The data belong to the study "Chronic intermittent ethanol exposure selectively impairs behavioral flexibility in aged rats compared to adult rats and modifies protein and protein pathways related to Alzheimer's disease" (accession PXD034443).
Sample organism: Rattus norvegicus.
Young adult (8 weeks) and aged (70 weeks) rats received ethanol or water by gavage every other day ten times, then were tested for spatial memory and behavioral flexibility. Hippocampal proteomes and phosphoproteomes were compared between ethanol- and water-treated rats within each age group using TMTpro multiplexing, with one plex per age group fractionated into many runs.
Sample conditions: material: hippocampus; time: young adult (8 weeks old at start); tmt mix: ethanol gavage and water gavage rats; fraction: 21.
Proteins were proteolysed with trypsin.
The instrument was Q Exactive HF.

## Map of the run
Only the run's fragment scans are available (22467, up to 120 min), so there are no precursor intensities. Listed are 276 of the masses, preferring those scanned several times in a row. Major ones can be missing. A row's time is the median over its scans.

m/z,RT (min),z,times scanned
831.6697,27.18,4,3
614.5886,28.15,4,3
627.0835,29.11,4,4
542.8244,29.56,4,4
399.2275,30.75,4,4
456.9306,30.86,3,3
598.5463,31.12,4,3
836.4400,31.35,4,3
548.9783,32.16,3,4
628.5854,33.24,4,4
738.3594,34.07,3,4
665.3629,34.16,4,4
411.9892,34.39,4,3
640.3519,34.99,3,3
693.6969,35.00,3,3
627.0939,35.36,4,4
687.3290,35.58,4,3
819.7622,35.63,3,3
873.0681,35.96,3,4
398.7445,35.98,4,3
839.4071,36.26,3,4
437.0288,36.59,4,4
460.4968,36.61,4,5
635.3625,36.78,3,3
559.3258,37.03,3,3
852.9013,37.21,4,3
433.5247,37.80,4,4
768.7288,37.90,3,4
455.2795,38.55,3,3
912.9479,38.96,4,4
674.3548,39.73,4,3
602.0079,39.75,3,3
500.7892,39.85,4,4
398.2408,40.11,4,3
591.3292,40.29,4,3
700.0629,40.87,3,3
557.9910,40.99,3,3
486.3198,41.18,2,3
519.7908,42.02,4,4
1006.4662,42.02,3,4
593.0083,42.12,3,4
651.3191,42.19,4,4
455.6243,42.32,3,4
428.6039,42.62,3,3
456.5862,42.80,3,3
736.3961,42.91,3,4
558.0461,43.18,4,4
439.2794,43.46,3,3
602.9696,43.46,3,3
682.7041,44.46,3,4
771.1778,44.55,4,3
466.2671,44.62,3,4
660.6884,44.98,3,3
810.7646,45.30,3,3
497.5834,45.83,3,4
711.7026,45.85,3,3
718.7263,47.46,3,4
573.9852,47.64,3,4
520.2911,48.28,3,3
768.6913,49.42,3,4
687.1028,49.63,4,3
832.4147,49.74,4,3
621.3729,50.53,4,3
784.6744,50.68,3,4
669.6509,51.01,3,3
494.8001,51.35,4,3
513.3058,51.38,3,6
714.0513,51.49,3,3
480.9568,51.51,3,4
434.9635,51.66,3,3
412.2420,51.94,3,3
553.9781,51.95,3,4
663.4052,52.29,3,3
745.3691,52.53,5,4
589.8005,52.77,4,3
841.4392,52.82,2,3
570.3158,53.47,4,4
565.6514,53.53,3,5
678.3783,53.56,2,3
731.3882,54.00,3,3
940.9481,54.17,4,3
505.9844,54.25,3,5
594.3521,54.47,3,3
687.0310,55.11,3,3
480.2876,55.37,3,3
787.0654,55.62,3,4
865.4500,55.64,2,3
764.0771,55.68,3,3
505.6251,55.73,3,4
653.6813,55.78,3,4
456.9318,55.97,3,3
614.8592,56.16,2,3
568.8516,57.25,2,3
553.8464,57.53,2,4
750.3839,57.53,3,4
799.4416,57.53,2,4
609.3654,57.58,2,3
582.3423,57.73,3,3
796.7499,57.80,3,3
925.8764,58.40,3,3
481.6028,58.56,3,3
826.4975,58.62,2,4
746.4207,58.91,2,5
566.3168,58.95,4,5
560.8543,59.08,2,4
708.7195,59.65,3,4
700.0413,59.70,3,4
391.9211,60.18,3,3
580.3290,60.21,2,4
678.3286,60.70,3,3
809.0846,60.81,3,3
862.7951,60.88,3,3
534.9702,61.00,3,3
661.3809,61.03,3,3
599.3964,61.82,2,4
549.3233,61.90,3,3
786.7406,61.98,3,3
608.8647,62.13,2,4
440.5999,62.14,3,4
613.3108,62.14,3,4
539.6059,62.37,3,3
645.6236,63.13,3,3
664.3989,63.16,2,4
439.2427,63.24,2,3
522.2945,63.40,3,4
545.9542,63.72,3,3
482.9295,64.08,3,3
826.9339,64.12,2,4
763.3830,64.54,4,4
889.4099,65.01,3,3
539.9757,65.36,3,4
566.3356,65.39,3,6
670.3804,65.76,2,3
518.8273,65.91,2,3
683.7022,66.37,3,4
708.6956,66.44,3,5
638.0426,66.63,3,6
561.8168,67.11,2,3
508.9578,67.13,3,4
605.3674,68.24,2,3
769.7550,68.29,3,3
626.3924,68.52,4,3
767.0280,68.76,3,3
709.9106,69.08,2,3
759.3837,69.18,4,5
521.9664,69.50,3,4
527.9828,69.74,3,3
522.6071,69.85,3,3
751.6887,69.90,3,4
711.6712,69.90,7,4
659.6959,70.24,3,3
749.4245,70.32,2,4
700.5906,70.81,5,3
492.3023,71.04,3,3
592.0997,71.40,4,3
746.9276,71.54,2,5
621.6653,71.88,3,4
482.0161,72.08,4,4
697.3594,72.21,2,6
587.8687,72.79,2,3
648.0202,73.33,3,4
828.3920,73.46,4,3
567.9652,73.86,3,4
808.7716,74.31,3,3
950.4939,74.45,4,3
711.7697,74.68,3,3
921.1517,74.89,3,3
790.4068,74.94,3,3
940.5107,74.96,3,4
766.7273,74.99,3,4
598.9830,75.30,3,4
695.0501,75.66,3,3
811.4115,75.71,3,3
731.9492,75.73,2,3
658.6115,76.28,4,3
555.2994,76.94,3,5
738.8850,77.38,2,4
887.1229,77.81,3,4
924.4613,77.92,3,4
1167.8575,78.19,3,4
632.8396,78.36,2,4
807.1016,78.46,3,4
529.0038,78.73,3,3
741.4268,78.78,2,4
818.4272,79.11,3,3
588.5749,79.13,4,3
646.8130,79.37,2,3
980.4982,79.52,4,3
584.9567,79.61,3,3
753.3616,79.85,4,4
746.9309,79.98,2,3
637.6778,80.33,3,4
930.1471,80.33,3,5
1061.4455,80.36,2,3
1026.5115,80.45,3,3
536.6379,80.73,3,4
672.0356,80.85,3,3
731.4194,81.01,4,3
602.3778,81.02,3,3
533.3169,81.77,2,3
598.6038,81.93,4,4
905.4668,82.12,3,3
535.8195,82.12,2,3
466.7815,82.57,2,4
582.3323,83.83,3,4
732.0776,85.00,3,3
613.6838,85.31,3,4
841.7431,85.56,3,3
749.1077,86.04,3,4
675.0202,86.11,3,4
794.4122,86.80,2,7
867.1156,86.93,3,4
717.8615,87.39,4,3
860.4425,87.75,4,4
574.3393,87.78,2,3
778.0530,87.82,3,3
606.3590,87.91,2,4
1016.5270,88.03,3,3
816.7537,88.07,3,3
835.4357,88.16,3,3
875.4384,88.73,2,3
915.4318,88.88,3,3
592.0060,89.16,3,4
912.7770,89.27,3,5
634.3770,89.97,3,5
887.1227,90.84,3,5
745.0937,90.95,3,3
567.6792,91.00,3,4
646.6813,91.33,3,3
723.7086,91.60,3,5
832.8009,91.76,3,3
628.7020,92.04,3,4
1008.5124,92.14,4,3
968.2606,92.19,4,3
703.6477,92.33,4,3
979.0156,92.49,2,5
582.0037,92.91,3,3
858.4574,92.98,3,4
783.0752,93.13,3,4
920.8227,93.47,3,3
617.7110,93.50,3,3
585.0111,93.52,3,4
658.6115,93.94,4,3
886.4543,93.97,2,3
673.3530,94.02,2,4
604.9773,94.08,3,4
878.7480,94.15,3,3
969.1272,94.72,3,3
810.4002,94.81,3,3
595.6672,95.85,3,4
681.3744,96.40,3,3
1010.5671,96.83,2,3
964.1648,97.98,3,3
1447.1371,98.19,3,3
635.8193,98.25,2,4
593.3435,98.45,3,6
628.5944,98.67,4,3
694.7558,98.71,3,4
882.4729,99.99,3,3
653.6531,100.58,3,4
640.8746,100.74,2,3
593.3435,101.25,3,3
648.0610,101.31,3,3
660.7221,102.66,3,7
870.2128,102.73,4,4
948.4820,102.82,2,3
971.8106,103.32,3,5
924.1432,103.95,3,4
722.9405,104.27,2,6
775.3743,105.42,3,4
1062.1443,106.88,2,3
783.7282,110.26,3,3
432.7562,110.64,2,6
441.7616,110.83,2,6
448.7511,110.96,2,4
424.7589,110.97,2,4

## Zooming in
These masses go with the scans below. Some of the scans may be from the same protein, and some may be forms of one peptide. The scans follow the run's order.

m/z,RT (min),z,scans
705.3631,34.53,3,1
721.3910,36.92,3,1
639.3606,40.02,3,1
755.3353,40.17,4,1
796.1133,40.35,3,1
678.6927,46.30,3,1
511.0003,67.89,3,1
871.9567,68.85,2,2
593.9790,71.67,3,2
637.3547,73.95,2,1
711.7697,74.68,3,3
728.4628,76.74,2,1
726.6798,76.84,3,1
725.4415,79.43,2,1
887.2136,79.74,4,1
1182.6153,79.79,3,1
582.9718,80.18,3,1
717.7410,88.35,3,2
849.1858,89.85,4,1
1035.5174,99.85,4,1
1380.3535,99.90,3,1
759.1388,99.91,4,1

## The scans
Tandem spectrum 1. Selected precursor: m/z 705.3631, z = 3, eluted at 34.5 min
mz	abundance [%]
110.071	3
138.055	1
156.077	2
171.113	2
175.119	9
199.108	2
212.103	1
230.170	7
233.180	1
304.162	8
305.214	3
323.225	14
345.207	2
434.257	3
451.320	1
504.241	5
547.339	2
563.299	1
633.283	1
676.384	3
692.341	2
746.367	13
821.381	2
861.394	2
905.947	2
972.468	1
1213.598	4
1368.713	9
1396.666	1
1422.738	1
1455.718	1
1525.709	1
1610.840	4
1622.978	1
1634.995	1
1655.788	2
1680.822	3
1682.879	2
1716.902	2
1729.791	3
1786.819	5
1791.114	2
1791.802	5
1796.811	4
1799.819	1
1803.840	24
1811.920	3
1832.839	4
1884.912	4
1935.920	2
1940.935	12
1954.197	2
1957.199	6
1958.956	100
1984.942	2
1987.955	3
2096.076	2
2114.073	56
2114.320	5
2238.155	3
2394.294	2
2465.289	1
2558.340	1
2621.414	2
Best match: (+304.21)-EEEEK(+304.21)DIEAEER
Estimated confidence: 99%
Alternative assignments: nothing close
Source protein: Pro-thyrotropin-releasing hormone (Trh, P01150)
Interpreted peaks: prec (2114.073) | y6 (746.367) | b6 (1368.713) | y1 (175.119) | y2 (304.162) | y4 (504.241) | b8 (1610.840) | tag ion (305.214) | y11 (1680.822) | b1 (434.257) | y7 (861.394) | b3 (692.341) | b4 (821.381) | b2 (563.299) | y5 (633.283) | y9 (1422.738)

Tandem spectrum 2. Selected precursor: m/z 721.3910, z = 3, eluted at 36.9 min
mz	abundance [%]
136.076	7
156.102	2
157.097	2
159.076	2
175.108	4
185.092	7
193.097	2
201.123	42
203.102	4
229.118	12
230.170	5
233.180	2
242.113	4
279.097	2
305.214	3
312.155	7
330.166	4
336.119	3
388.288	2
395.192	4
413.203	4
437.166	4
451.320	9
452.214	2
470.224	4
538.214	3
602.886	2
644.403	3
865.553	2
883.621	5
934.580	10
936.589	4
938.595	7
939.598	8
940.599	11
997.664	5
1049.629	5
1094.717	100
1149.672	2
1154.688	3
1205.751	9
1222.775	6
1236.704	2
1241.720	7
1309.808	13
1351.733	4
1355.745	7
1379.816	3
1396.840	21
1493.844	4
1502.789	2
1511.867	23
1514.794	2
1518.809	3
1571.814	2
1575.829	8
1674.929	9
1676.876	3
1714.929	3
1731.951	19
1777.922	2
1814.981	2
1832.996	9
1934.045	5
Best match: DITTGYDSSQPNK(+304.21)K(+304.21)
Estimated confidence: 99%
Alternative assignments: nothing close
Source protein: RCG40012, isoform CRA_a (Pgm2l1, A6I6M0)
Interpreted peaks: y4 (1094.717) | a2 (201.123) | y8 (1511.867) | y7 (1396.840) | y10 (1731.951) | y6 (1309.808) | b2 (229.118) | y9 (1674.929) | y1 (451.320) | y5-NH3 (1205.751) | y11 (1832.996) | int(TT-H2O) (185.092) | b3-H2O (312.155) | imm Y (136.076) | y5 (1222.775) | y3 (997.664) | y12 (1934.045) | y2 (883.621) | b3 (330.166) | y8-H2O (1493.844) | b4-H2O (413.203) | int(TGYD) (437.166) | int(TT) (203.102) | int(TT-CO) (175.108) | b5-H2O (470.224) | tag ion (305.214) | int(PNK(+304.21)) (644.403) | y7-NH3 (1379.816) | y10-NH3 (1714.929) | int(GYD) (336.119) | y11-H2O (1814.981) | int(YD) (279.097) | int(TG) (159.076)

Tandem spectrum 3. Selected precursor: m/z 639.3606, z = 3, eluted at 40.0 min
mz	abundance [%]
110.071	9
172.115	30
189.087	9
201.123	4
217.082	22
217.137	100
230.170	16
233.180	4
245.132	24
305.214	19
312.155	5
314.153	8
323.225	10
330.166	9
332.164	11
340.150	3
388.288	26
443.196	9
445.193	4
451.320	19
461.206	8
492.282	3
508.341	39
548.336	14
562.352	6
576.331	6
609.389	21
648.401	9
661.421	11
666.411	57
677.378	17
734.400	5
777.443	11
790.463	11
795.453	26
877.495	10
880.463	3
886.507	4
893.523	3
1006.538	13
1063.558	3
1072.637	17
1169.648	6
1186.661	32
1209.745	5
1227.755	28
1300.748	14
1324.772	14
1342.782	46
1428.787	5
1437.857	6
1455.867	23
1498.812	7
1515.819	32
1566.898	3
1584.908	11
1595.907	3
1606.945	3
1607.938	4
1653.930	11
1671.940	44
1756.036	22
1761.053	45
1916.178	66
Best match: MISEIDK(+304.21)EGTGK(+304.21)
Estimated confidence: 99%
Alternative assignments: nothing close
Source protein: Centrin 2 (Cetn2, G3V9W0)
Interpreted peaks: a2 (217.137) | y4 (666.411) | y7 (1342.782) | y10 (1671.940) | y2 (508.341) | y6 (1227.755) | y5 (795.453) | b2 (245.132) | y8 (1455.867) | int(SE) (217.082) | y3 (609.389) | y1 (451.320) | tag ion (305.214) | int(DK(+304.21)E) (677.378) | int(DK(+304.21)) (548.336) | y7-H2O (1324.772) | y10-H2O (1653.930) | y9 (1584.908) | b3 (332.164) | int(EIDK(+304.21)) (790.463) | y5-H2O (777.443) | int(IDK(+304.21)) (661.421) | int(ISE) (330.166) | b4-H2O (443.196) | int(SE-CO) (189.087) | y4-H2O (648.401) | b3-H2O (314.153) | b4 (461.206) | y8-H2O (1437.857) | int(K(+304.21)E) (562.352) | int(ISE-H2O) (312.155) | y6-H2O (1209.745) | int(DK(+304.21)EG) (734.400) | int(IS) (201.123) | int(SEID) (445.193) | y9-H2O (1566.898)

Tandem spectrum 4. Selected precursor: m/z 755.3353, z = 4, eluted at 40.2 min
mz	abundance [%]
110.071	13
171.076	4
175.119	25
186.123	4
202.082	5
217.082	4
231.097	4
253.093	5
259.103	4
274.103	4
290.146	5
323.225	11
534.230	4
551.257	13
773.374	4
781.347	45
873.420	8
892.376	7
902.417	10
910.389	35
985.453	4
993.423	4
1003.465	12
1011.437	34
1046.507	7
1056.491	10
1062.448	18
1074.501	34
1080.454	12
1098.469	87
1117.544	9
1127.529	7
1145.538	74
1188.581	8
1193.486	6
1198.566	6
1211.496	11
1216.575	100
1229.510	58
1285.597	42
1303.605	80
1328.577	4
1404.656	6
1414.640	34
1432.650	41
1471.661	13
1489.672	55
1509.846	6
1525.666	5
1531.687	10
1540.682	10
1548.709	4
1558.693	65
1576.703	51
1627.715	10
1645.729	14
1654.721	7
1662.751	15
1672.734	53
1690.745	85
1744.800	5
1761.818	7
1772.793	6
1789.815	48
Best match: (+304.21)-HDSEETAAASEGSNVMSTEETNFDR
Estimated confidence: 99%
Alternative assignments: nothing close
Source protein: Syndetin (Vps50, F1LSG8)
Interpreted peaks: b9 (1216.575) | y9 (1098.469) | b14 (1690.745) | b10 (1303.605) | b8 (1145.538) | b13-H2O (1558.693) | y10 (1229.510) | b12 (1489.672) | b14-H2O (1672.734) | b13 (1576.703) | b15 (1789.815) | y6 (781.347) | b10-H2O (1285.597) | b11 (1432.650) | y7 (910.389) | b7 (1074.501) | b11-H2O (1414.640) | y8 (1011.437) | y1 (175.119) | a14 (1662.751) | b12-H2O (1471.661) | imm H (110.071) | y4 (551.257) | b6 (1003.465) | y9-H2O (1080.454) | y10-H2O (1211.496) | b5 (902.417) | b7-H2O (1056.491) | a8 (1117.544) | a9 (1188.581) | a7 (1046.507) | y7-H2O (892.376) | a15 (1761.818) | b8-H2O (1127.529) | b9-H2O (1198.566) | a11 (1404.656) | b15-NH3 (1772.793) | y2 (290.146) | int(SN) (202.082) | a13 (1548.709) | int(ET) (231.097) | y11 (1328.577) | y8-H2O (993.423) | b6-H2O (985.453) | int(SEG) (274.103) | int(GSN) (259.103) | int(SE) (217.082) | y4-NH3 (534.230) | b4 (773.374)

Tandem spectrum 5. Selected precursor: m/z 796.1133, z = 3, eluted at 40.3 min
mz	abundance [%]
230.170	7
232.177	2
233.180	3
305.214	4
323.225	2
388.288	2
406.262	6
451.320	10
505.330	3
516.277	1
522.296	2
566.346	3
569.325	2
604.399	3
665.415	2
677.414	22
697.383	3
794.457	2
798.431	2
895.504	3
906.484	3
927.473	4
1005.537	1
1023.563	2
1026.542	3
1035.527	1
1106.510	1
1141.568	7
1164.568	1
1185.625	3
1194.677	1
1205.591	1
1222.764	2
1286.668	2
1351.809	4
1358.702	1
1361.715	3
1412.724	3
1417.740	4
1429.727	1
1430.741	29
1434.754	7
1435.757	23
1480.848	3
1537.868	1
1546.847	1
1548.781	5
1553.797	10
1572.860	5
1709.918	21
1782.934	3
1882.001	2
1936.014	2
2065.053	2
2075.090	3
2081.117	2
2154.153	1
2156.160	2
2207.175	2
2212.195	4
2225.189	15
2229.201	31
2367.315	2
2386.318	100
Best match: (+304.21)-TVVGK(+304.21)EEEGGDPEK(+304.21)
Estimated confidence: 99%
Alternative assignments: nothing close
Source protein: Phospholipid-transporting ATPase ABCA3 (Abca3, A0A0G2K1Q8)
Interpreted peaks: prec (2386.318) | y3 (677.414) | b11 (1709.918) | y1 (451.320) | b1 (406.262) | tag ion (305.214) | b7 (1351.809) | b3 (604.399) | y6 (906.484) | b8 (1480.848) | y11 (1782.934) | b2 (505.330) | b6 (1222.764) | y12 (1882.001) | b13 (1936.014) | y7 (1035.527) | y8 (1164.568) | b9 (1537.868)

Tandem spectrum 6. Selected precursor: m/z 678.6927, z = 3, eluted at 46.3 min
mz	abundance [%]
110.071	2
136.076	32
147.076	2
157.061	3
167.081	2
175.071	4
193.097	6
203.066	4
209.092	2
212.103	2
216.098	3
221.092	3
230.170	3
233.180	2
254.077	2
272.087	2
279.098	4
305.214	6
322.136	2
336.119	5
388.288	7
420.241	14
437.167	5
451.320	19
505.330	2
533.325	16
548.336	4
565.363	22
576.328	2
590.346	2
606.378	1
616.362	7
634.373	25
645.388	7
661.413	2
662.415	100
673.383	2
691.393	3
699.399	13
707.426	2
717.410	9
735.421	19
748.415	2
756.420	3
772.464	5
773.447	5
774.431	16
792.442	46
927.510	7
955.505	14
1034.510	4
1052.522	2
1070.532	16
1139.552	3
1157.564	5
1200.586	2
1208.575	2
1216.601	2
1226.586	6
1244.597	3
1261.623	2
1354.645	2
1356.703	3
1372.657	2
Best match: (+304.21)-DITTGYDSSQPNK(+304.21)
Estimated confidence: 99%
Alternative assignments: nothing close
Source protein: RCG40012, isoform CRA_a (Pgm2l1, A6I6M0)
Interpreted peaks: y3 (662.415) | b5 (792.442) | imm Y (136.076) | b3 (634.373) | y2 (565.363) | y1 (451.320) | b4 (735.421) | b7 (1070.532) | b2 (533.325) | b5-H2O (774.431) | b1 (420.241) | b6 (955.505) | b4-H2O (717.410) | a6 (927.510) | b3-H2O (616.362) | y3-NH3 (645.388) | b9-H2O (1226.586) | int(GY-CO) (193.097) | tag ion (305.214) | b8 (1157.564) | int(TGYD) (437.167) | y4-NH3 (773.447) | int(GYD) (336.119) | y4-H2O (772.464) | int(YD) (279.098) | int(DS) (203.066) | int(SS) (175.071) | y2-NH3 (548.336) | b9 (1244.597) | int(GY) (221.092) | int(SQ) (216.098) | b8-H2O (1139.552) | int(SS-H2O) (157.061) | int(PN) (212.103) | b7-H2O (1052.522) | b10 (1372.657) | a2 (505.330) | a9 (1216.601) | a4 (707.426) | int(SS-CO) (147.076) | b10-H2O (1354.645) | a3 (606.378)

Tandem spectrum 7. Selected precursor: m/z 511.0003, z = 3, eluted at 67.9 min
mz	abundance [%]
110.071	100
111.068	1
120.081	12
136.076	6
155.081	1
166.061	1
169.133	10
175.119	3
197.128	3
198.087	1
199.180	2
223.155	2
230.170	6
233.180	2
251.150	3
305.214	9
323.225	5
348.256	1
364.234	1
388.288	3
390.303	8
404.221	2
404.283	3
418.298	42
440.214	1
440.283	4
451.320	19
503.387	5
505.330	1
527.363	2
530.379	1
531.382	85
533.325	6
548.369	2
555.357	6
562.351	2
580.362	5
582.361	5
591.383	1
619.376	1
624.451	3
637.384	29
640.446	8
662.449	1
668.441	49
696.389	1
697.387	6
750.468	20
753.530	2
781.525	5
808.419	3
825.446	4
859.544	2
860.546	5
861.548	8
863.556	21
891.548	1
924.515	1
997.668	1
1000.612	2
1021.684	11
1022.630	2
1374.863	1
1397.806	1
Best match: (+304.21)-LIHLLGEK(+304.21)
Estimated confidence: 99%
Alternative assignments: nothing close
Source protein: Patatin-like phospholipase domain-containing protein 7 (Pnpla7, Q5BK26)
Interpreted peaks: imm H (110.071) | b2 (531.382) | b3 (668.441) | b1 (418.298) | y3 (637.384) | y5 (863.556) | y4 (750.468) | y1 (451.320) | tag ion (305.214) | a3 (640.446) | a1 (390.303) | y2 (580.362) | a2 (503.387) | b4 (781.525) | int(IH) (251.150) | a4 (753.530) | int(IH-CO) (223.155) | y6 (1000.612) | y2-H2O (562.351) | y3-H2O (619.376) | int(IHL) (364.234)

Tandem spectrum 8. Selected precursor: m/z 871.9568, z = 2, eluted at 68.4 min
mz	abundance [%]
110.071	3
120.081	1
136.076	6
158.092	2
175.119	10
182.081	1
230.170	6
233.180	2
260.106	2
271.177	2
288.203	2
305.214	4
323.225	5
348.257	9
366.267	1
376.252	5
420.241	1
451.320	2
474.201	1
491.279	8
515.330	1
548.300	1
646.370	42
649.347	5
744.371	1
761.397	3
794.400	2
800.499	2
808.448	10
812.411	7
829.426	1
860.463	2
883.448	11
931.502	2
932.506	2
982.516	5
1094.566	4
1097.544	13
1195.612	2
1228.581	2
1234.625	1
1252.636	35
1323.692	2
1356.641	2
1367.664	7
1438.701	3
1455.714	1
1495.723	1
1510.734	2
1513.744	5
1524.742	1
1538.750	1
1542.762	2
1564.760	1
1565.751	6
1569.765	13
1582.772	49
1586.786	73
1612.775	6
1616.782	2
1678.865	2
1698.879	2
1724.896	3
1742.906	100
Best match: (+304.21)-GEYISQDMVQIR
Estimated confidence: 50%
Alternative assignments: (+304.21)-GYEISQDMVQIR (confidence 25%); other (confidence 25%)
Interpreted peaks (first sequence): prec (1742.906) | y5 (646.370) | y10 (1252.636) | b7 (1097.544) | y1 (175.119) | b2 (491.279) | imm Y (136.076) | b6 (982.516) | tag ion (305.214) | y6 (761.397) | b8 (1228.581) | y2-NH3 (271.177) | y1-NH3 (158.092) | y2 (288.203) | y4 (515.330) | y10-H2O (1234.625) | y6-NH3 (744.371) | int(QDMV) (474.201) | b10 (1455.714)

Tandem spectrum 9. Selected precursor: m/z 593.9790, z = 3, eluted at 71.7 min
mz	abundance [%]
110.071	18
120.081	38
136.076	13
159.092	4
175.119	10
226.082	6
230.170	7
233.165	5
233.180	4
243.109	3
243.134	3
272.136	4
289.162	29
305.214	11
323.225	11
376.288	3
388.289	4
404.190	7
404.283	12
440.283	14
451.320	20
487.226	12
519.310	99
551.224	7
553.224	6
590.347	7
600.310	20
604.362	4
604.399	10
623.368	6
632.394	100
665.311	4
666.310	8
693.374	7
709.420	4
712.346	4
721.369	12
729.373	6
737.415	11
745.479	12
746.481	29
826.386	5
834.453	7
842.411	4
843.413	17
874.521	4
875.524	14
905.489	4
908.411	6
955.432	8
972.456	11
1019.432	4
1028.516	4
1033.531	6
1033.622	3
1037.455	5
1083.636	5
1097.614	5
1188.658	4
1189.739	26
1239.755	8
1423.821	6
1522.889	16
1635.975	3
Best match: (+304.21)-VDILENQLM(+15.99)DNR
Estimated confidence: 99%
Alternative assignments: nothing close
Source protein: Glutathione S-transferase Mu 7 (Gstm7, P08009)
Interpreted peaks: b3 (632.394) | b2 (519.310) | y2 (289.162) | y5-CH4SO (600.310) | y4-CH4SO (487.226) | b1 (404.283) | b4 (745.479) | tag ion (305.214) | y1 (175.119) | a3 (604.399) | y4 (551.224) | y3 (404.190) | y7-CH4SO (842.411) | b5 (874.521) | y2-NH3 (272.136) | a1 (376.288)

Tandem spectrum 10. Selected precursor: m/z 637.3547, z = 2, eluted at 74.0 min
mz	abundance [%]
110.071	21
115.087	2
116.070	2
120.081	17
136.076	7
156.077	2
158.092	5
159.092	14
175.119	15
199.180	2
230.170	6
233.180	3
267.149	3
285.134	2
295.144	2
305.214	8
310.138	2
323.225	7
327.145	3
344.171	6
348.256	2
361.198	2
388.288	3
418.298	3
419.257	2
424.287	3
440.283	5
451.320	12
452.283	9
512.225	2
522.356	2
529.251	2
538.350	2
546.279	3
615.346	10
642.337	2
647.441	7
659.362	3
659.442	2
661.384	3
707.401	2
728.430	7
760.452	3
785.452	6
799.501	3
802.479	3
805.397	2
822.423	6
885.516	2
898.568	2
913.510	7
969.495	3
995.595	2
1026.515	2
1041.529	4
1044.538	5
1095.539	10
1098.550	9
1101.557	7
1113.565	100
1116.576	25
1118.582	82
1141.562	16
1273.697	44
Best match: (+304.21)-FYLGQWR
Estimated confidence: 99%
Alternative assignments: nothing close
Source protein: TM2 domain-containing protein 3 (Tm2d3, A6JBN3)
Interpreted peaks: prec (1273.697) | imm F (120.081) | y1 (175.119) | imm W (159.092) | b2 (615.346) | b1 (452.283) | tag ion (305.214) | b5 (913.510) | imm Y (136.076) | b3 (728.430) | y6 (822.423) | y2-NH3 (344.171) | b4 (785.452) | y1-NH3 (158.092) | a1 (424.287) | y5 (659.362) | y4 (546.279) | y6-NH3 (805.397) | y5-NH3 (642.337) | y2 (361.198) | a5 (885.516) | y4-NH3 (529.251)

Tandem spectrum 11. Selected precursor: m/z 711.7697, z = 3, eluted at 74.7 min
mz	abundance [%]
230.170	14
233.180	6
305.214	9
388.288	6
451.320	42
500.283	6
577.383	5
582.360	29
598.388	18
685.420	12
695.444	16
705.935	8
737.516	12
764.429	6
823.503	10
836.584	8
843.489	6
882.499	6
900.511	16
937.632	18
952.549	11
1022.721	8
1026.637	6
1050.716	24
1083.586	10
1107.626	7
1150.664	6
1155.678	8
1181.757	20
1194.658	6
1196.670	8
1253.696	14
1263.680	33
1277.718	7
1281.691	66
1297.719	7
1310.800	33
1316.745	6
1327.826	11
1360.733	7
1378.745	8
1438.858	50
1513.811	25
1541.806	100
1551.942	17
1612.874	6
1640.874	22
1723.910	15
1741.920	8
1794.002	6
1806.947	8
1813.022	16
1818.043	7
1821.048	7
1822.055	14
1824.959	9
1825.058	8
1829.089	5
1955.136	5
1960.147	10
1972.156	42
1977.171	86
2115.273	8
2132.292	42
Best match: (+304.21)-K(+304.21)VTLMEQLMK(+304.21)
Estimated confidence: 99%
Alternative assignments: nothing close
Source protein: RCG40012, isoform CRA_a (Pgm2l1, A6I6M0)
Interpreted peaks: b7 (1438.858) | y1 (451.320) | b6 (1310.800) | y2 (582.360) | b4 (1050.716) | b5 (1181.757) | b3 (937.632) | b8 (1551.942) | y3 (695.444) | b1 (737.516) | y5 (952.549) | y6 (1083.586) | y4 (823.503) | tag ion (305.214) | b2 (836.584) | y7 (1196.670) | a4 (1022.721) | y8 (1297.719)

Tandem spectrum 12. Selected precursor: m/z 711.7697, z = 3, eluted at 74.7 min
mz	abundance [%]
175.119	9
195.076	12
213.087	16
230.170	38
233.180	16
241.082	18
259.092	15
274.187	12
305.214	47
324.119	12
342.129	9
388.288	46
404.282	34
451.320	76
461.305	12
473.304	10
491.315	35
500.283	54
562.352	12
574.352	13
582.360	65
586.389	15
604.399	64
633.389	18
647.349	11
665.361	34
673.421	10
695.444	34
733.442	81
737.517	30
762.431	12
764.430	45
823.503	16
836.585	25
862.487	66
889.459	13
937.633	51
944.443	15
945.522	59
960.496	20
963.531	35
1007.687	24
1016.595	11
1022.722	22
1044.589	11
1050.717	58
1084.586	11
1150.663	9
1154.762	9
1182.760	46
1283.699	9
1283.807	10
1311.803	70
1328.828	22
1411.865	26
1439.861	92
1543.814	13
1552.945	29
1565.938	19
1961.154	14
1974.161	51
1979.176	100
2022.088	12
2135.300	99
Same precursor as scan 11 and at about the same time. The peaks in common include scan 11's b1, b2, b3, b4, y1, y2, y3 and y4.
Best match: (+304.21)-K(+304.21)VTLMEQLMK(+304.21)
Estimated confidence: 99%
Alternative assignments: nothing close
Source protein: RCG40012, isoform CRA_a (Pgm2l1, A6I6M0)
Interpreted peaks: y1 (451.320) | y2 (582.360) | b4 (1050.717) | b3 (937.633) | tag ion (305.214) | y3 (695.444) | b1 (737.517) | b2 (836.585) | a4 (1022.722) | y4 (823.503)
Likely co-fragmented peptide: (+304.21)-VTC(+57.02)VVVDISQNDPEVR, 3+, precursor 712.04. Ions: y1 (175.119) | y2 (274.187) | y4 (500.283) | b3 (665.361) | b4 (764.430) | y8 (944.443)

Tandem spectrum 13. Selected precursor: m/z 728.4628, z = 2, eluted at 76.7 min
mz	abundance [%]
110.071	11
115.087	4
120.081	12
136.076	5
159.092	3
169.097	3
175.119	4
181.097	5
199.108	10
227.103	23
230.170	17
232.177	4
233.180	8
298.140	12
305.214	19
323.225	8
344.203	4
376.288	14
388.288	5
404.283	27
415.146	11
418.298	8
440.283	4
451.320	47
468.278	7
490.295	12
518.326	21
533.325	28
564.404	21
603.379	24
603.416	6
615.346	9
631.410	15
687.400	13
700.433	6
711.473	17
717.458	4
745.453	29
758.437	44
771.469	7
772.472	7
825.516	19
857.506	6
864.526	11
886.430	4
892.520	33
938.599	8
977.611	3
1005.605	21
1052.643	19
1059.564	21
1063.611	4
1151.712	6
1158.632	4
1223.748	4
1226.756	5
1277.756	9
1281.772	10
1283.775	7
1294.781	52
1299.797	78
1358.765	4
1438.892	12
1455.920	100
Best match: (+304.21)-VNLNFIK(+304.21)
Estimated confidence: 99%
Alternative assignments: nothing close
Source protein: Transient receptor potential cation channel subfamily V member 2 (Trpv2, Q9WUD2)
Interpreted peaks: prec (1455.920) | y1 (451.320) | b5 (892.520) | b4 (745.453) | b1 (404.283) | b6 (1005.605) | y2 (564.404) | b2 (518.326) | tag ion (305.214) | y4 (825.516) | y6 (1052.643) | y3 (711.473) | b3 (631.410) | a1 (376.288) | imm F (120.081) | a5 (864.526) | y5 (938.599) | a3 (603.416) | a4 (717.458) | a6 (977.611)

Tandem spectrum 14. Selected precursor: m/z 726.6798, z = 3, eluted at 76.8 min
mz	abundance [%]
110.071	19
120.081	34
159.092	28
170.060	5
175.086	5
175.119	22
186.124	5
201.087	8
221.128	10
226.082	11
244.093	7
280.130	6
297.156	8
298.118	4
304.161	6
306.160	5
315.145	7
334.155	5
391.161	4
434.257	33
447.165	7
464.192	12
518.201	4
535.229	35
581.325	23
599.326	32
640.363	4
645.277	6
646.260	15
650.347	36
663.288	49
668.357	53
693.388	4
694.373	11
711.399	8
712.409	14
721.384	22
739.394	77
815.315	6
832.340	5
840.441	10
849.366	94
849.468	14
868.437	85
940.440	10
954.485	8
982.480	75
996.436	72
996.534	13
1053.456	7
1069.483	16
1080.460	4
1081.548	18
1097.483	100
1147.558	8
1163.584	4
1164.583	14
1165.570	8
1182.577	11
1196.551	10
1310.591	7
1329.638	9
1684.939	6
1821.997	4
Best match: (+304.21)-EFSAENVTFWQAC(+57.02)ER
Estimated confidence: 99%
Alternative assignments: nothing close
Source protein: Regulator of G-protein signaling 14 (Rgs14, O08773)
Interpreted peaks: y8 (1097.483) | y6 (849.366) | b5 (868.437) | b4 (739.394) | b6 (982.480) | y7 (996.436) | b3 (668.357) | y5 (663.288) | b3-H2O (650.347) | y4 (535.229) | imm F (120.081) | b1 (434.257) | imm W (159.092) | b2 (581.325) | y1 (175.119) | b4-H2O (721.384) | b7 (1081.548) | y5-NH3 (646.260) | b8-H2O (1164.583) | y3 (464.192) | int(EN-H2O) (226.082) | y9 (1196.551) | a5 (840.441) | a4 (711.399) | int(AE) (201.087) | b8-NH3 (1165.570) | a6 (954.485) | y10 (1310.591) | int(EN) (244.093) | y3-NH3 (447.165) | int(WQ) (315.145) | y5-H2O (645.277) | y2 (304.161) | y6-NH3 (832.340) | int(FW) (334.155) | int(FW-CO) (306.160) | a3 (640.363) | y8-NH3 (1080.460) | y4-NH3 (518.201)
Likely co-fragmented peptide: (+304.21)-EPYMDEIFHLPQAQR, 3+, precursor 726.70. Ions: y5 (599.326) | b3 (694.373) | y6 (712.409) | y7 (849.468) | b5 (940.440) | y8 (996.534) | b6 (1069.483) | b8 (1329.638)

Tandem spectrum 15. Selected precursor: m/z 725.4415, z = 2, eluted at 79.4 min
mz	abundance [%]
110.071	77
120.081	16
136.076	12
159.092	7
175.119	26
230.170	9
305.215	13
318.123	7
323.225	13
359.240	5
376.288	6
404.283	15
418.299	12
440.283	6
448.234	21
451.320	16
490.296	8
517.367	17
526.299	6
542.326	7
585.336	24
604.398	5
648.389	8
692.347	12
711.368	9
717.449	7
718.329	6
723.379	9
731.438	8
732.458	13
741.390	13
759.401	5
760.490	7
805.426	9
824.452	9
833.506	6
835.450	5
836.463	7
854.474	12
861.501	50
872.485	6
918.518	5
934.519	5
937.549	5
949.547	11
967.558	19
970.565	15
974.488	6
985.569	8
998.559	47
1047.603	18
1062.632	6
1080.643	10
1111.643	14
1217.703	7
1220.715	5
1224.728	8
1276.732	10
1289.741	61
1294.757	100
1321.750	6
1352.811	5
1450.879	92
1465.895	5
Best match: (+304.21)-VLVSGFPTGLR
Estimated confidence: 90%
Alternative assignments: nothing close
Source protein: Interferon-induced protein 35 (Ifi35, F7FJL7)
Interpreted peaks: y1 (175.119) | b2 (517.367) | imm F (120.081) | b1 (404.283) | tag ion (305.215) | b5 (760.490) | a1 (376.288) | y5-NH3 (526.299)

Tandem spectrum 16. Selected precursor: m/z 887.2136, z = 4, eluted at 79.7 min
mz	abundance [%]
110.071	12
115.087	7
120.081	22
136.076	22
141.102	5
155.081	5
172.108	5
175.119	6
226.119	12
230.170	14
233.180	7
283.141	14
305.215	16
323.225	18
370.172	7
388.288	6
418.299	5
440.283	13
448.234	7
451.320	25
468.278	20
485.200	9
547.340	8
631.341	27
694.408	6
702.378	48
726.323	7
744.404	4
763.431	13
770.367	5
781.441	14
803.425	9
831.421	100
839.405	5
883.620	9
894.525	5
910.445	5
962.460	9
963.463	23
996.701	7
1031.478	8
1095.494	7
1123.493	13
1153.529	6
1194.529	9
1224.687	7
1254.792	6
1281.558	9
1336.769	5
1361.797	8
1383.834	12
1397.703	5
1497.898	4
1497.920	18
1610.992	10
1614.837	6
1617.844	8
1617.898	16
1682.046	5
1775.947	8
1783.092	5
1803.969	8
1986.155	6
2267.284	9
Best match: (+304.21)-YYAEMC(+57.02)ASPGQSDTALLEEELK(+304.21)K(+304.21)
Estimated confidence: 90%
Alternative assignments: nothing close
Source protein: RCG40012, isoform CRA_a (Pgm2l1, A6I6M0)
Interpreted peaks: b4 (831.421) | b3 (702.378) | b2 (631.341) | y1 (451.320) | imm Y (136.076) | b1 (468.278) | tag ion (305.215) | int(PGQ) (283.141) | a1 (440.283) | y6 (1383.834) | a4 (803.425) | b5 (962.460) | y2 (883.620) | int(PGQSD) (485.200) | y3 (996.701) | int(SPGQ) (370.172) | y5 (1254.792)

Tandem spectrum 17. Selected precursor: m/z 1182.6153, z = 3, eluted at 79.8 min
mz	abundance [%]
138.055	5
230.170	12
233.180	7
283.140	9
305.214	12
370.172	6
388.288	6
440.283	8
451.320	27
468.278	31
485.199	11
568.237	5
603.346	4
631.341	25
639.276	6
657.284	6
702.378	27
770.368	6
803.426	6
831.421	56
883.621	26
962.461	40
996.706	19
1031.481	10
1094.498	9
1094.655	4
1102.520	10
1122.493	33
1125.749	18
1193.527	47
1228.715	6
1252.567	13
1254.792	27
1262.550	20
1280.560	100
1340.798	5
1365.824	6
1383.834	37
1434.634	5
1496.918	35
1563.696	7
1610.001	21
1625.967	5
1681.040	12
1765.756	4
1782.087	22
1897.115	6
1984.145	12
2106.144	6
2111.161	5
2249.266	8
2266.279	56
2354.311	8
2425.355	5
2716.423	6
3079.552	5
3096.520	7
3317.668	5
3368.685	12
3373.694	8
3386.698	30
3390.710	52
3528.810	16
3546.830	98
The same neutral mass as scan 16, in a different charge state and at about the same time. Recurring here: that scan's b3, b4, b5, y1, y2, y3, y5 and y6.
Best match: (+304.21)-YYAEMC(+57.02)ASPGQSDTALLEEELK(+304.21)K(+304.21)
Estimated confidence: 99%
Alternative assignments: nothing close
Source protein: RCG40012, isoform CRA_a (Pgm2l1, A6I6M0)
Interpreted peaks: b8 (1280.560) | y15 (2266.279) | b4 (831.421) | b7 (1193.527) | b5 (962.461) | y6 (1383.834) | y7 (1496.918) | b6 (1122.493) | b1 (468.278) | y5 (1254.792) | b3 (702.378) | y1 (451.320) | y2 (883.621) | b2 (631.341) | y10 (1782.087) | y8 (1610.001) | b8-H2O (1262.550) | y3 (996.706) | y4 (1125.749) | a8 (1252.567) | y12 (1984.145) | tag ion (305.214) | y9 (1681.040) | int(PGQSD) (485.199) | int(PGQ) (283.140) | a6 (1094.498) | y15-NH3 (2249.266) | a1 (440.283) | y6-H2O (1365.824) | y11 (1897.115) | int(SPGQ) (370.172) | a4 (803.426) | b10 (1434.634) | a2 (603.346)

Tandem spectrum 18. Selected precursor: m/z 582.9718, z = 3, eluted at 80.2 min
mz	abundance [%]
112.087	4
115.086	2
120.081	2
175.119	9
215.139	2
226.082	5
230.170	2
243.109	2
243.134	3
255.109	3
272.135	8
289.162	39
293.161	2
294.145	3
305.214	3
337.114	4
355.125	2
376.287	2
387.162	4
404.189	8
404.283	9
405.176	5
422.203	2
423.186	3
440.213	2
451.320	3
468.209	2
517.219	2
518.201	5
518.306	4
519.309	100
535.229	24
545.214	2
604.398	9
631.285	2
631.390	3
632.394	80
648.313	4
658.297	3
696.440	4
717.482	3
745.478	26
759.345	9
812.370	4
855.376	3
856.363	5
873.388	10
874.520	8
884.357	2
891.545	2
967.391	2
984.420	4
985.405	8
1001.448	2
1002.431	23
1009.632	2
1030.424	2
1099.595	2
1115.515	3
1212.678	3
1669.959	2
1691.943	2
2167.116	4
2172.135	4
Best match: (+304.21)-VDILEN(-17.03)QLMDNR
Estimated confidence: 40%
Alternative assignments: (+304.21)-VDILENQ(-17.03)LMDNR (confidence 35%); other (confidence 25%)
Source protein: Glutathione S-transferase Mu 7 (Gstm7, P08009), if the peptide is right
Interpreted peaks (first sequence): b2 (519.309) | b3 (632.394) | y2 (289.162) | b4 (745.478) | y4 (535.229) | y8 (1002.431) | y7 (873.388) | a3 (604.398) | b1 (404.283) | y1 (175.119) | y6-NH3 (759.345) | y2-NH3 (272.135) | y3 (404.189) | y8-NH3 (985.405) | b5 (874.520) | int(N(-17.03)Q) (226.082) | y4-NH3 (518.201) | y7-NH3 (856.363) | int(EN(-17.03)Q-H2O) (337.114) | y5 (648.313) | y8-H2O (984.420) | y3-NH3 (387.162) | imm R-NH3 (112.087) | y7-H2O (855.376) | tag ion (305.214) | y9 (1115.515) | a4 (717.482) | b8 (1212.678) | int(LE) (243.134) | a1 (376.287) | y5-NH3 (631.285) | y4-H2O (517.219) | b7 (1099.595) | int(LE-CO) (215.139) | int(EN(-17.03)Q) (355.125) | int(LEN(-17.03)Q) (468.209)

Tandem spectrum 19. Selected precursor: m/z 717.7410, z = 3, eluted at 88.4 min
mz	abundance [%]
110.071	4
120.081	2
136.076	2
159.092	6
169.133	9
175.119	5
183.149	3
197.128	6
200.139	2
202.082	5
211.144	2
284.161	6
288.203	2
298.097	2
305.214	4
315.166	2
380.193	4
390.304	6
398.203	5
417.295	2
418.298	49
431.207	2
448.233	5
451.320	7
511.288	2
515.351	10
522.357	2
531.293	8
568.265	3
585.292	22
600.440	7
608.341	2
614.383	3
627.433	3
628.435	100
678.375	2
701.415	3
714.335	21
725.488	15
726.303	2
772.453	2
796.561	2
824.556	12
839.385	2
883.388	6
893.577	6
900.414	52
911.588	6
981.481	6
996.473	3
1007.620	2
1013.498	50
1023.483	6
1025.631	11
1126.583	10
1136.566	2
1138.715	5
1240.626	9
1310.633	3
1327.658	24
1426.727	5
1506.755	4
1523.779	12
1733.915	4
Best match: (+304.21)-IPLPVSNILWEHC(+57.02)IR
Estimated confidence: 99%
Alternative assignments: nothing close
Source protein: Syndetin (Vps50, F1LSG8)
Interpreted peaks: b3 (628.435) | y6 (900.414) | y7 (1013.498) | b1 (418.298) | y10 (1327.658) | y4 (585.292) | y5 (714.335) | b4 (725.488) | y12 (1523.779) | b5 (824.556) | b7 (1025.631) | b2 (515.351) | y8 (1126.583) | y9 (1240.626) | int(PV-CO) (169.133) | a3 (600.440) | b6-H2O (893.577) | a1 (390.304) | imm W (159.092) | y6-NH3 (883.388) | b6 (911.588) | int(PV) (197.128) | int(PVS) (284.161) | int(PVSN) (398.203) | y3 (448.233) | y11 (1426.727) | b8 (1138.715) | y1 (175.119) | int(SN) (202.082) | tag ion (305.214) | imm H (110.071) | y12-NH3 (1506.755) | y14 (1733.915) | y4-NH3 (568.265) | y10-NH3 (1310.633) | y7-NH3 (996.473) | int(PL-CO) (183.149) | b7-H2O (1007.620) | int(PVSNI) (511.288) | int(HC(+57.02)) (298.097) | int(SNI) (315.166) | int(PL) (211.144) | y2 (288.203) | a5 (796.561) | int(PLPVSN) (608.341) | y3-NH3 (431.207)
Likely co-fragmented peptide: (+304.21)-ASSQSTDPLEAMAMGSVEASYK(+304.21), 4+, precursor 717.86. Ions: y1 (451.320) | y2 (614.383) | b4 (678.375) | y3 (701.415) | y4 (772.453) | b7 (981.481)

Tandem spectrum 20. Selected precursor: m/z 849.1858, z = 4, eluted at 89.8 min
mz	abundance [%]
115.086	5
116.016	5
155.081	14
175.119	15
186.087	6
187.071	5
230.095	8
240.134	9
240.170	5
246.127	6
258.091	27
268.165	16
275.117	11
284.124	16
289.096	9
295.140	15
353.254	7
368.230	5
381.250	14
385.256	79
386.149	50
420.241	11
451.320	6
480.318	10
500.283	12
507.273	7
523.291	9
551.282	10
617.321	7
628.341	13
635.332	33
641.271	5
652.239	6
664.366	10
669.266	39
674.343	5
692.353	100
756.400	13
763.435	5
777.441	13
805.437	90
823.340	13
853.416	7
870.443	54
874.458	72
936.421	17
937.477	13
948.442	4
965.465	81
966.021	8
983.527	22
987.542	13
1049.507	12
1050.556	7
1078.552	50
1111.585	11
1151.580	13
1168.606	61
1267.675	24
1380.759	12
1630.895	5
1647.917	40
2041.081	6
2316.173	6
Best match: (+304.21)-DSQGLC(+57.02)IPC(+57.02)QPGEPGLLVGQINQQDPLR
Estimated confidence: 99%
Alternative assignments: nothing close
Source protein: Long-chain fatty acid transport protein 1 (Slc27a1, P97849)
Interpreted peaks: b4 (692.353) | b5 (805.437) | b6 (965.465) | y3 (385.256) | y10 (1168.606) | y7 (870.443) | int(PC(+57.02)Q) (386.149) | b7 (1078.552) | y15 (1647.917) | int(PC(+57.02)QPGE) (669.266) | b3 (635.332) | int(PC(+57.02)) (258.091) | y11 (1267.675) | y8 (983.527) | int(PGL) (268.165) | int(PGE) (284.124) | y1 (175.119) | int(PG) (155.081) | int(PGLL) (381.250) | y5 (628.341) | a5 (777.441) | y10-NH3 (1151.580) | a6 (937.477) | y6 (756.400) | y12 (1380.759) | y4 (500.283) | b1 (420.241) | y9 (1111.585) | int(PGEPGL) (551.282) | int(PGLLV) (480.318) | int(C(+57.02)Q) (289.096) | int(PC(+57.02)-CO) (230.095) | y18^2+ (966.021) | a7 (1050.556) | b3-H2O (617.321) | y7-NH3 (853.416) | b2 (507.273) | y21 (2316.173) | y19-H2O (2041.081) | int(QG) (186.087) | b4-H2O (674.343) | y3-NH3 (368.230) | y15-NH3 (1630.895) | int(GE) (187.071) | b6-NH3 (948.442)

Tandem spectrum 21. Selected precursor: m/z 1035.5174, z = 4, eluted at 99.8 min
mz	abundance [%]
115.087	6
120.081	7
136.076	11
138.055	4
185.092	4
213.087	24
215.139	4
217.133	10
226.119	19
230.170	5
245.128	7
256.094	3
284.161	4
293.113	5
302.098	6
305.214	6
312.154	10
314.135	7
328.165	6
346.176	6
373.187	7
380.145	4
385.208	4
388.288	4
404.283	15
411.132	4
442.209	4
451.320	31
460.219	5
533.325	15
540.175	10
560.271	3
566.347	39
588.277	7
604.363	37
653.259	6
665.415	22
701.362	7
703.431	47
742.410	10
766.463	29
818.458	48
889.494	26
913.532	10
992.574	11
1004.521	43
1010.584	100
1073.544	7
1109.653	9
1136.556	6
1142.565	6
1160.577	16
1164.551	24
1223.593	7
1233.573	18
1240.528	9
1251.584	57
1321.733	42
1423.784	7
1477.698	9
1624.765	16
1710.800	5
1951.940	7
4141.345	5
Best match: (+304.21)-VEAVDADC(+57.02)SPQFSQIC(+57.02)SYEILTPDVPFTVDK(+304.21)
Estimated confidence: 99%
Alternative assignments: nothing close
Source protein: Calsyntenin-1 (Clstn1, Q6Q0N0)
Interpreted peaks: y6 (1010.584) | b9 (1251.584) | b5 (818.458) | b4 (703.431) | b7 (1004.521) | y9 (1321.733) | y2 (566.347) | b3 (604.363) | y1 (451.320) | y4 (766.463) | b6 (889.494) | int(PD) (213.087) | b8 (1164.551) | y3 (665.415) | int(PQ) (226.119) | b9-H2O (1233.573) | b1 (404.283) | b2 (533.325) | imm Y (136.076) | y6-H2O (992.574) | y5 (913.532) | int(PF-CO) (217.133) | int(C(+57.02)SYE) (540.175) | int(PDV) (312.154) | y7 (1109.653) | int(PQF) (373.187) | int(PQFSQ) (588.277) | int(PQFSQI) (701.362) | imm F (120.081) | int(PF) (245.128) | a9 (1223.593) | int(TPD) (314.135) | b15 (1951.940) | a8 (1136.556) | int(PFT-H2O) (328.165) | int(PFT) (346.176) | tag ion (305.214) | int(DAD) (302.098) | b13 (1710.800) | int(SPQF) (460.219) | int(YE) (293.113) | int(SYE) (380.145) | int(SP) (185.092) | int(C(+57.02)SY) (411.132) | int(LT) (215.139) | int(PFTVD) (560.271)

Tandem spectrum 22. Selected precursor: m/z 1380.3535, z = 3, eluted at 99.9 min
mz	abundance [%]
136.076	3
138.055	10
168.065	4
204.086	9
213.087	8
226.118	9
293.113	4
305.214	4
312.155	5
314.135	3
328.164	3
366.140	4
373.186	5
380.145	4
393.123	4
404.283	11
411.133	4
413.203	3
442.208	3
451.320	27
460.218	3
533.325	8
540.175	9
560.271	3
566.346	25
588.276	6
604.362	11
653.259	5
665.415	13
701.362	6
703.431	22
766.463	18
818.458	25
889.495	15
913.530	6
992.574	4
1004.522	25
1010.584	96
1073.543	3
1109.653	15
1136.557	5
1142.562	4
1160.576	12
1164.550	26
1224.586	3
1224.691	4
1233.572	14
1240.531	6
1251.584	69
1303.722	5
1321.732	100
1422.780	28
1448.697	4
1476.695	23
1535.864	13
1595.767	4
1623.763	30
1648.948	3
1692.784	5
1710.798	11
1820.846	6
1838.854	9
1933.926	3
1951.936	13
Same neutral mass as scan 21, at another charge and at about the same time. Shared peaks include scan 21's y1, y2, y3, y4, y5, y6, y7 and y9.
Best match: (+304.21)-VEAVDADC(+57.02)SPQFSQIC(+57.02)SYEILTPDVPFTVDK(+304.21)
Estimated confidence: 99%
Alternative assignments: nothing close
Source protein: Calsyntenin-1 (Clstn1, Q6Q0N0)
Interpreted peaks: y9 (1321.732) | y6 (1010.584) | b9 (1251.584) | b12 (1623.763) | y10 (1422.780) | y1 (451.320) | b8 (1164.550) | b7 (1004.522) | b5 (818.458) | y2 (566.346) | b11 (1476.695) | b4 (703.431) | y4 (766.463) | b6 (889.495) | y7 (1109.653) | b9-H2O (1233.572) | b15 (1951.936) | y3 (665.415) | y11 (1535.864) | b3 (604.362) | b1 (404.283) | b13 (1710.798) | int(C(+57.02)SYE) (540.175) | int(PQ) (226.118) | b14 (1838.854) | b2 (533.325) | int(PD) (213.087) | int(PQFSQ) (588.276) | b14-H2O (1820.846) | y5 (913.530) | int(PQFSQI) (701.362) | y9-H2O (1303.722) | int(PQF) (373.186) | int(PDV) (312.155) | a8 (1136.557) | b13-H2O (1692.784) | int(SYE) (380.145) | y6-H2O (992.574) | a12 (1595.767) | int(C(+57.02)SY) (411.133) | tag ion (305.214) | a11 (1448.697) | int(YE) (293.113) | int(C(+57.02)SY-H2O) (393.123) | int(SPQF) (460.218) | int(TPDV) (413.203) | int(TPD) (314.135) | y12 (1648.948) | b15-H2O (1933.926) | imm Y (136.076) | int(PFTVD) (560.271)

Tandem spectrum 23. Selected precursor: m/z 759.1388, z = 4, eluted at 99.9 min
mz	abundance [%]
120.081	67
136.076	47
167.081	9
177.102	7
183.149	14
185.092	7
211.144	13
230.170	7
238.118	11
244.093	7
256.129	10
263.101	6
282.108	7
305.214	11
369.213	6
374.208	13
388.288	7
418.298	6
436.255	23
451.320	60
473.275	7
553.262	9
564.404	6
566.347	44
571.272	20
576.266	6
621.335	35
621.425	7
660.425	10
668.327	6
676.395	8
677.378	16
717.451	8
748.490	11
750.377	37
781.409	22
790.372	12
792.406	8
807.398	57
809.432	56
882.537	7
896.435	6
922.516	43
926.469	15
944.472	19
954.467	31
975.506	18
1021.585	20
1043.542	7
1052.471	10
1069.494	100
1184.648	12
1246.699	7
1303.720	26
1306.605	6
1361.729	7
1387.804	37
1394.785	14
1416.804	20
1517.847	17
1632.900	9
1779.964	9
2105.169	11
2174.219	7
Best match: (+304.21)-MANEGFDPSALSDPLYVLDQDK(+304.21)
Estimated confidence: 99%
Alternative assignments: nothing close
Source protein: long-chain-fatty-acid--CoA ligase (Slc27a3, A6J6L8)
Interpreted peaks: b7 (1069.494) | imm F (120.081) | y1 (451.320) | b5 (807.398) | y4 (809.432) | imm Y (136.076) | y2 (566.347) | y5 (922.516) | b4 (750.377) | b3 (621.335) | b6 (954.467) | b1 (436.255) | int(PSALSD) (571.272) | y6 (1021.585) | y3-NH3 (677.378) | a6 (926.469) | int(PL-CO) (183.149) | y9 (1394.785) | int(PLY) (374.208) | int(PL) (211.144) | b5-NH3 (790.372) | y7 (1184.648) | tag ion (305.214) | int(PSA-H2O) (238.118) | int(PSA) (256.129) | b7-NH3 (1052.471) | int(PS-H2O) (167.081) | y4-NH3 (792.406) | y3-H2O (676.395) | int(PS) (185.092) | int(NE) (244.093) | int(PLYV) (473.275) | int(FD) (263.101) | b10-H2O (1306.605) | int(PSAL) (369.213)

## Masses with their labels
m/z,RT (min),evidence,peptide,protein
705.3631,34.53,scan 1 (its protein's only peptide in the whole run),(+304.21)-EEEEK(+304.21)DIEAEER,Trh (rests on one peptide)
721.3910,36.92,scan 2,DITTGYDSSQPNK(+304.21)K(+304.21),Pgm2l1
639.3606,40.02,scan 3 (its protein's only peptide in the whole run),MISEIDK(+304.21)EGTGK(+304.21),Cetn2 (rests on one peptide)
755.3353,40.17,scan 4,(+304.21)-HDSEETAAASEGSNVMSTEETNFDR,Vps50
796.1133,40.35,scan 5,(+304.21)-TVVGK(+304.21)EEEGGDPEK(+304.21),Abca3
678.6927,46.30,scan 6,(+304.21)-DITTGYDSSQPNK(+304.21),Pgm2l1
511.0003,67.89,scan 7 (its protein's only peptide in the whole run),(+304.21)-LIHLLGEK(+304.21),Pnpla7 (rests on one peptide)
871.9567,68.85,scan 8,(+304.21)-GEYISQDMVQIR (only a guess),-
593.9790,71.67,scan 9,(+304.21)-VDILENQLM(+15.99)DNR,Gstm7
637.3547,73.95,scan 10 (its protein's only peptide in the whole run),(+304.21)-FYLGQWR,Tm2d3 (rests on one peptide)
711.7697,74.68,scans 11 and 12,(+304.21)-K(+304.21)VTLMEQLMK(+304.21),Pgm2l1
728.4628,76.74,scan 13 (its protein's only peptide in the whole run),(+304.21)-VNLNFIK(+304.21),Trpv2 (rests on one peptide)
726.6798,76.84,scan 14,(+304.21)-EFSAENVTFWQAC(+57.02)ER,Rgs14
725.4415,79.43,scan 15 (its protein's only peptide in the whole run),(+304.21)-VLVSGFPTGLR,Ifi35 (rests on one peptide)
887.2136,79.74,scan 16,(+304.21)-YYAEMC(+57.02)ASPGQSDTALLEEELK(+304.21)K(+304.21),Pgm2l1
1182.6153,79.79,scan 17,(+304.21)-YYAEMC(+57.02)ASPGQSDTALLEEELK(+304.21)K(+304.21),Pgm2l1
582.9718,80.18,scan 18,(+304.21)-VDILEN(-17.03)QLMDNR (only a guess),"Gstm7, if the peptide is right"
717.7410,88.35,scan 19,(+304.21)-IPLPVSNILWEHC(+57.02)IR,Vps50
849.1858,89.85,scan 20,(+304.21)-DSQGLC(+57.02)IPC(+57.02)QPGEPGLLVGQINQQDPLR,Slc27a1
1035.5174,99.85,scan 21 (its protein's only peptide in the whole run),(+304.21)-VEAVDADC(+57.02)SPQFSQIC(+57.02)SYEILTPDVPFTVDK(+304.21),Clstn1 (rests on one peptide)
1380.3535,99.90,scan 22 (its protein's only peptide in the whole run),(+304.21)-VEAVDADC(+57.02)SPQFSQIC(+57.02)SYEILTPDVPFTVDK(+304.21),Clstn1 (rests on one peptide)
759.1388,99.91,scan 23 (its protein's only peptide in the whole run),(+304.21)-MANEGFDPSALSDPLYVLDQDK(+304.21),Slc27a3 (rests on one peptide)

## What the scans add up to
- Scans 2, 6, 11, 12, 16 and 17: 4 peptides of RCG40012, isoform CRA_a (Pgm2l1, A6I6M0). These scans cover residues 467-476, 529-542 and 577-599 of its 621 residues.
- Scans 4 and 19: 2 peptides of Syndetin (Vps50, F1LSG8). These scans cover residues 349-373 and 839-853 of its 964 residues.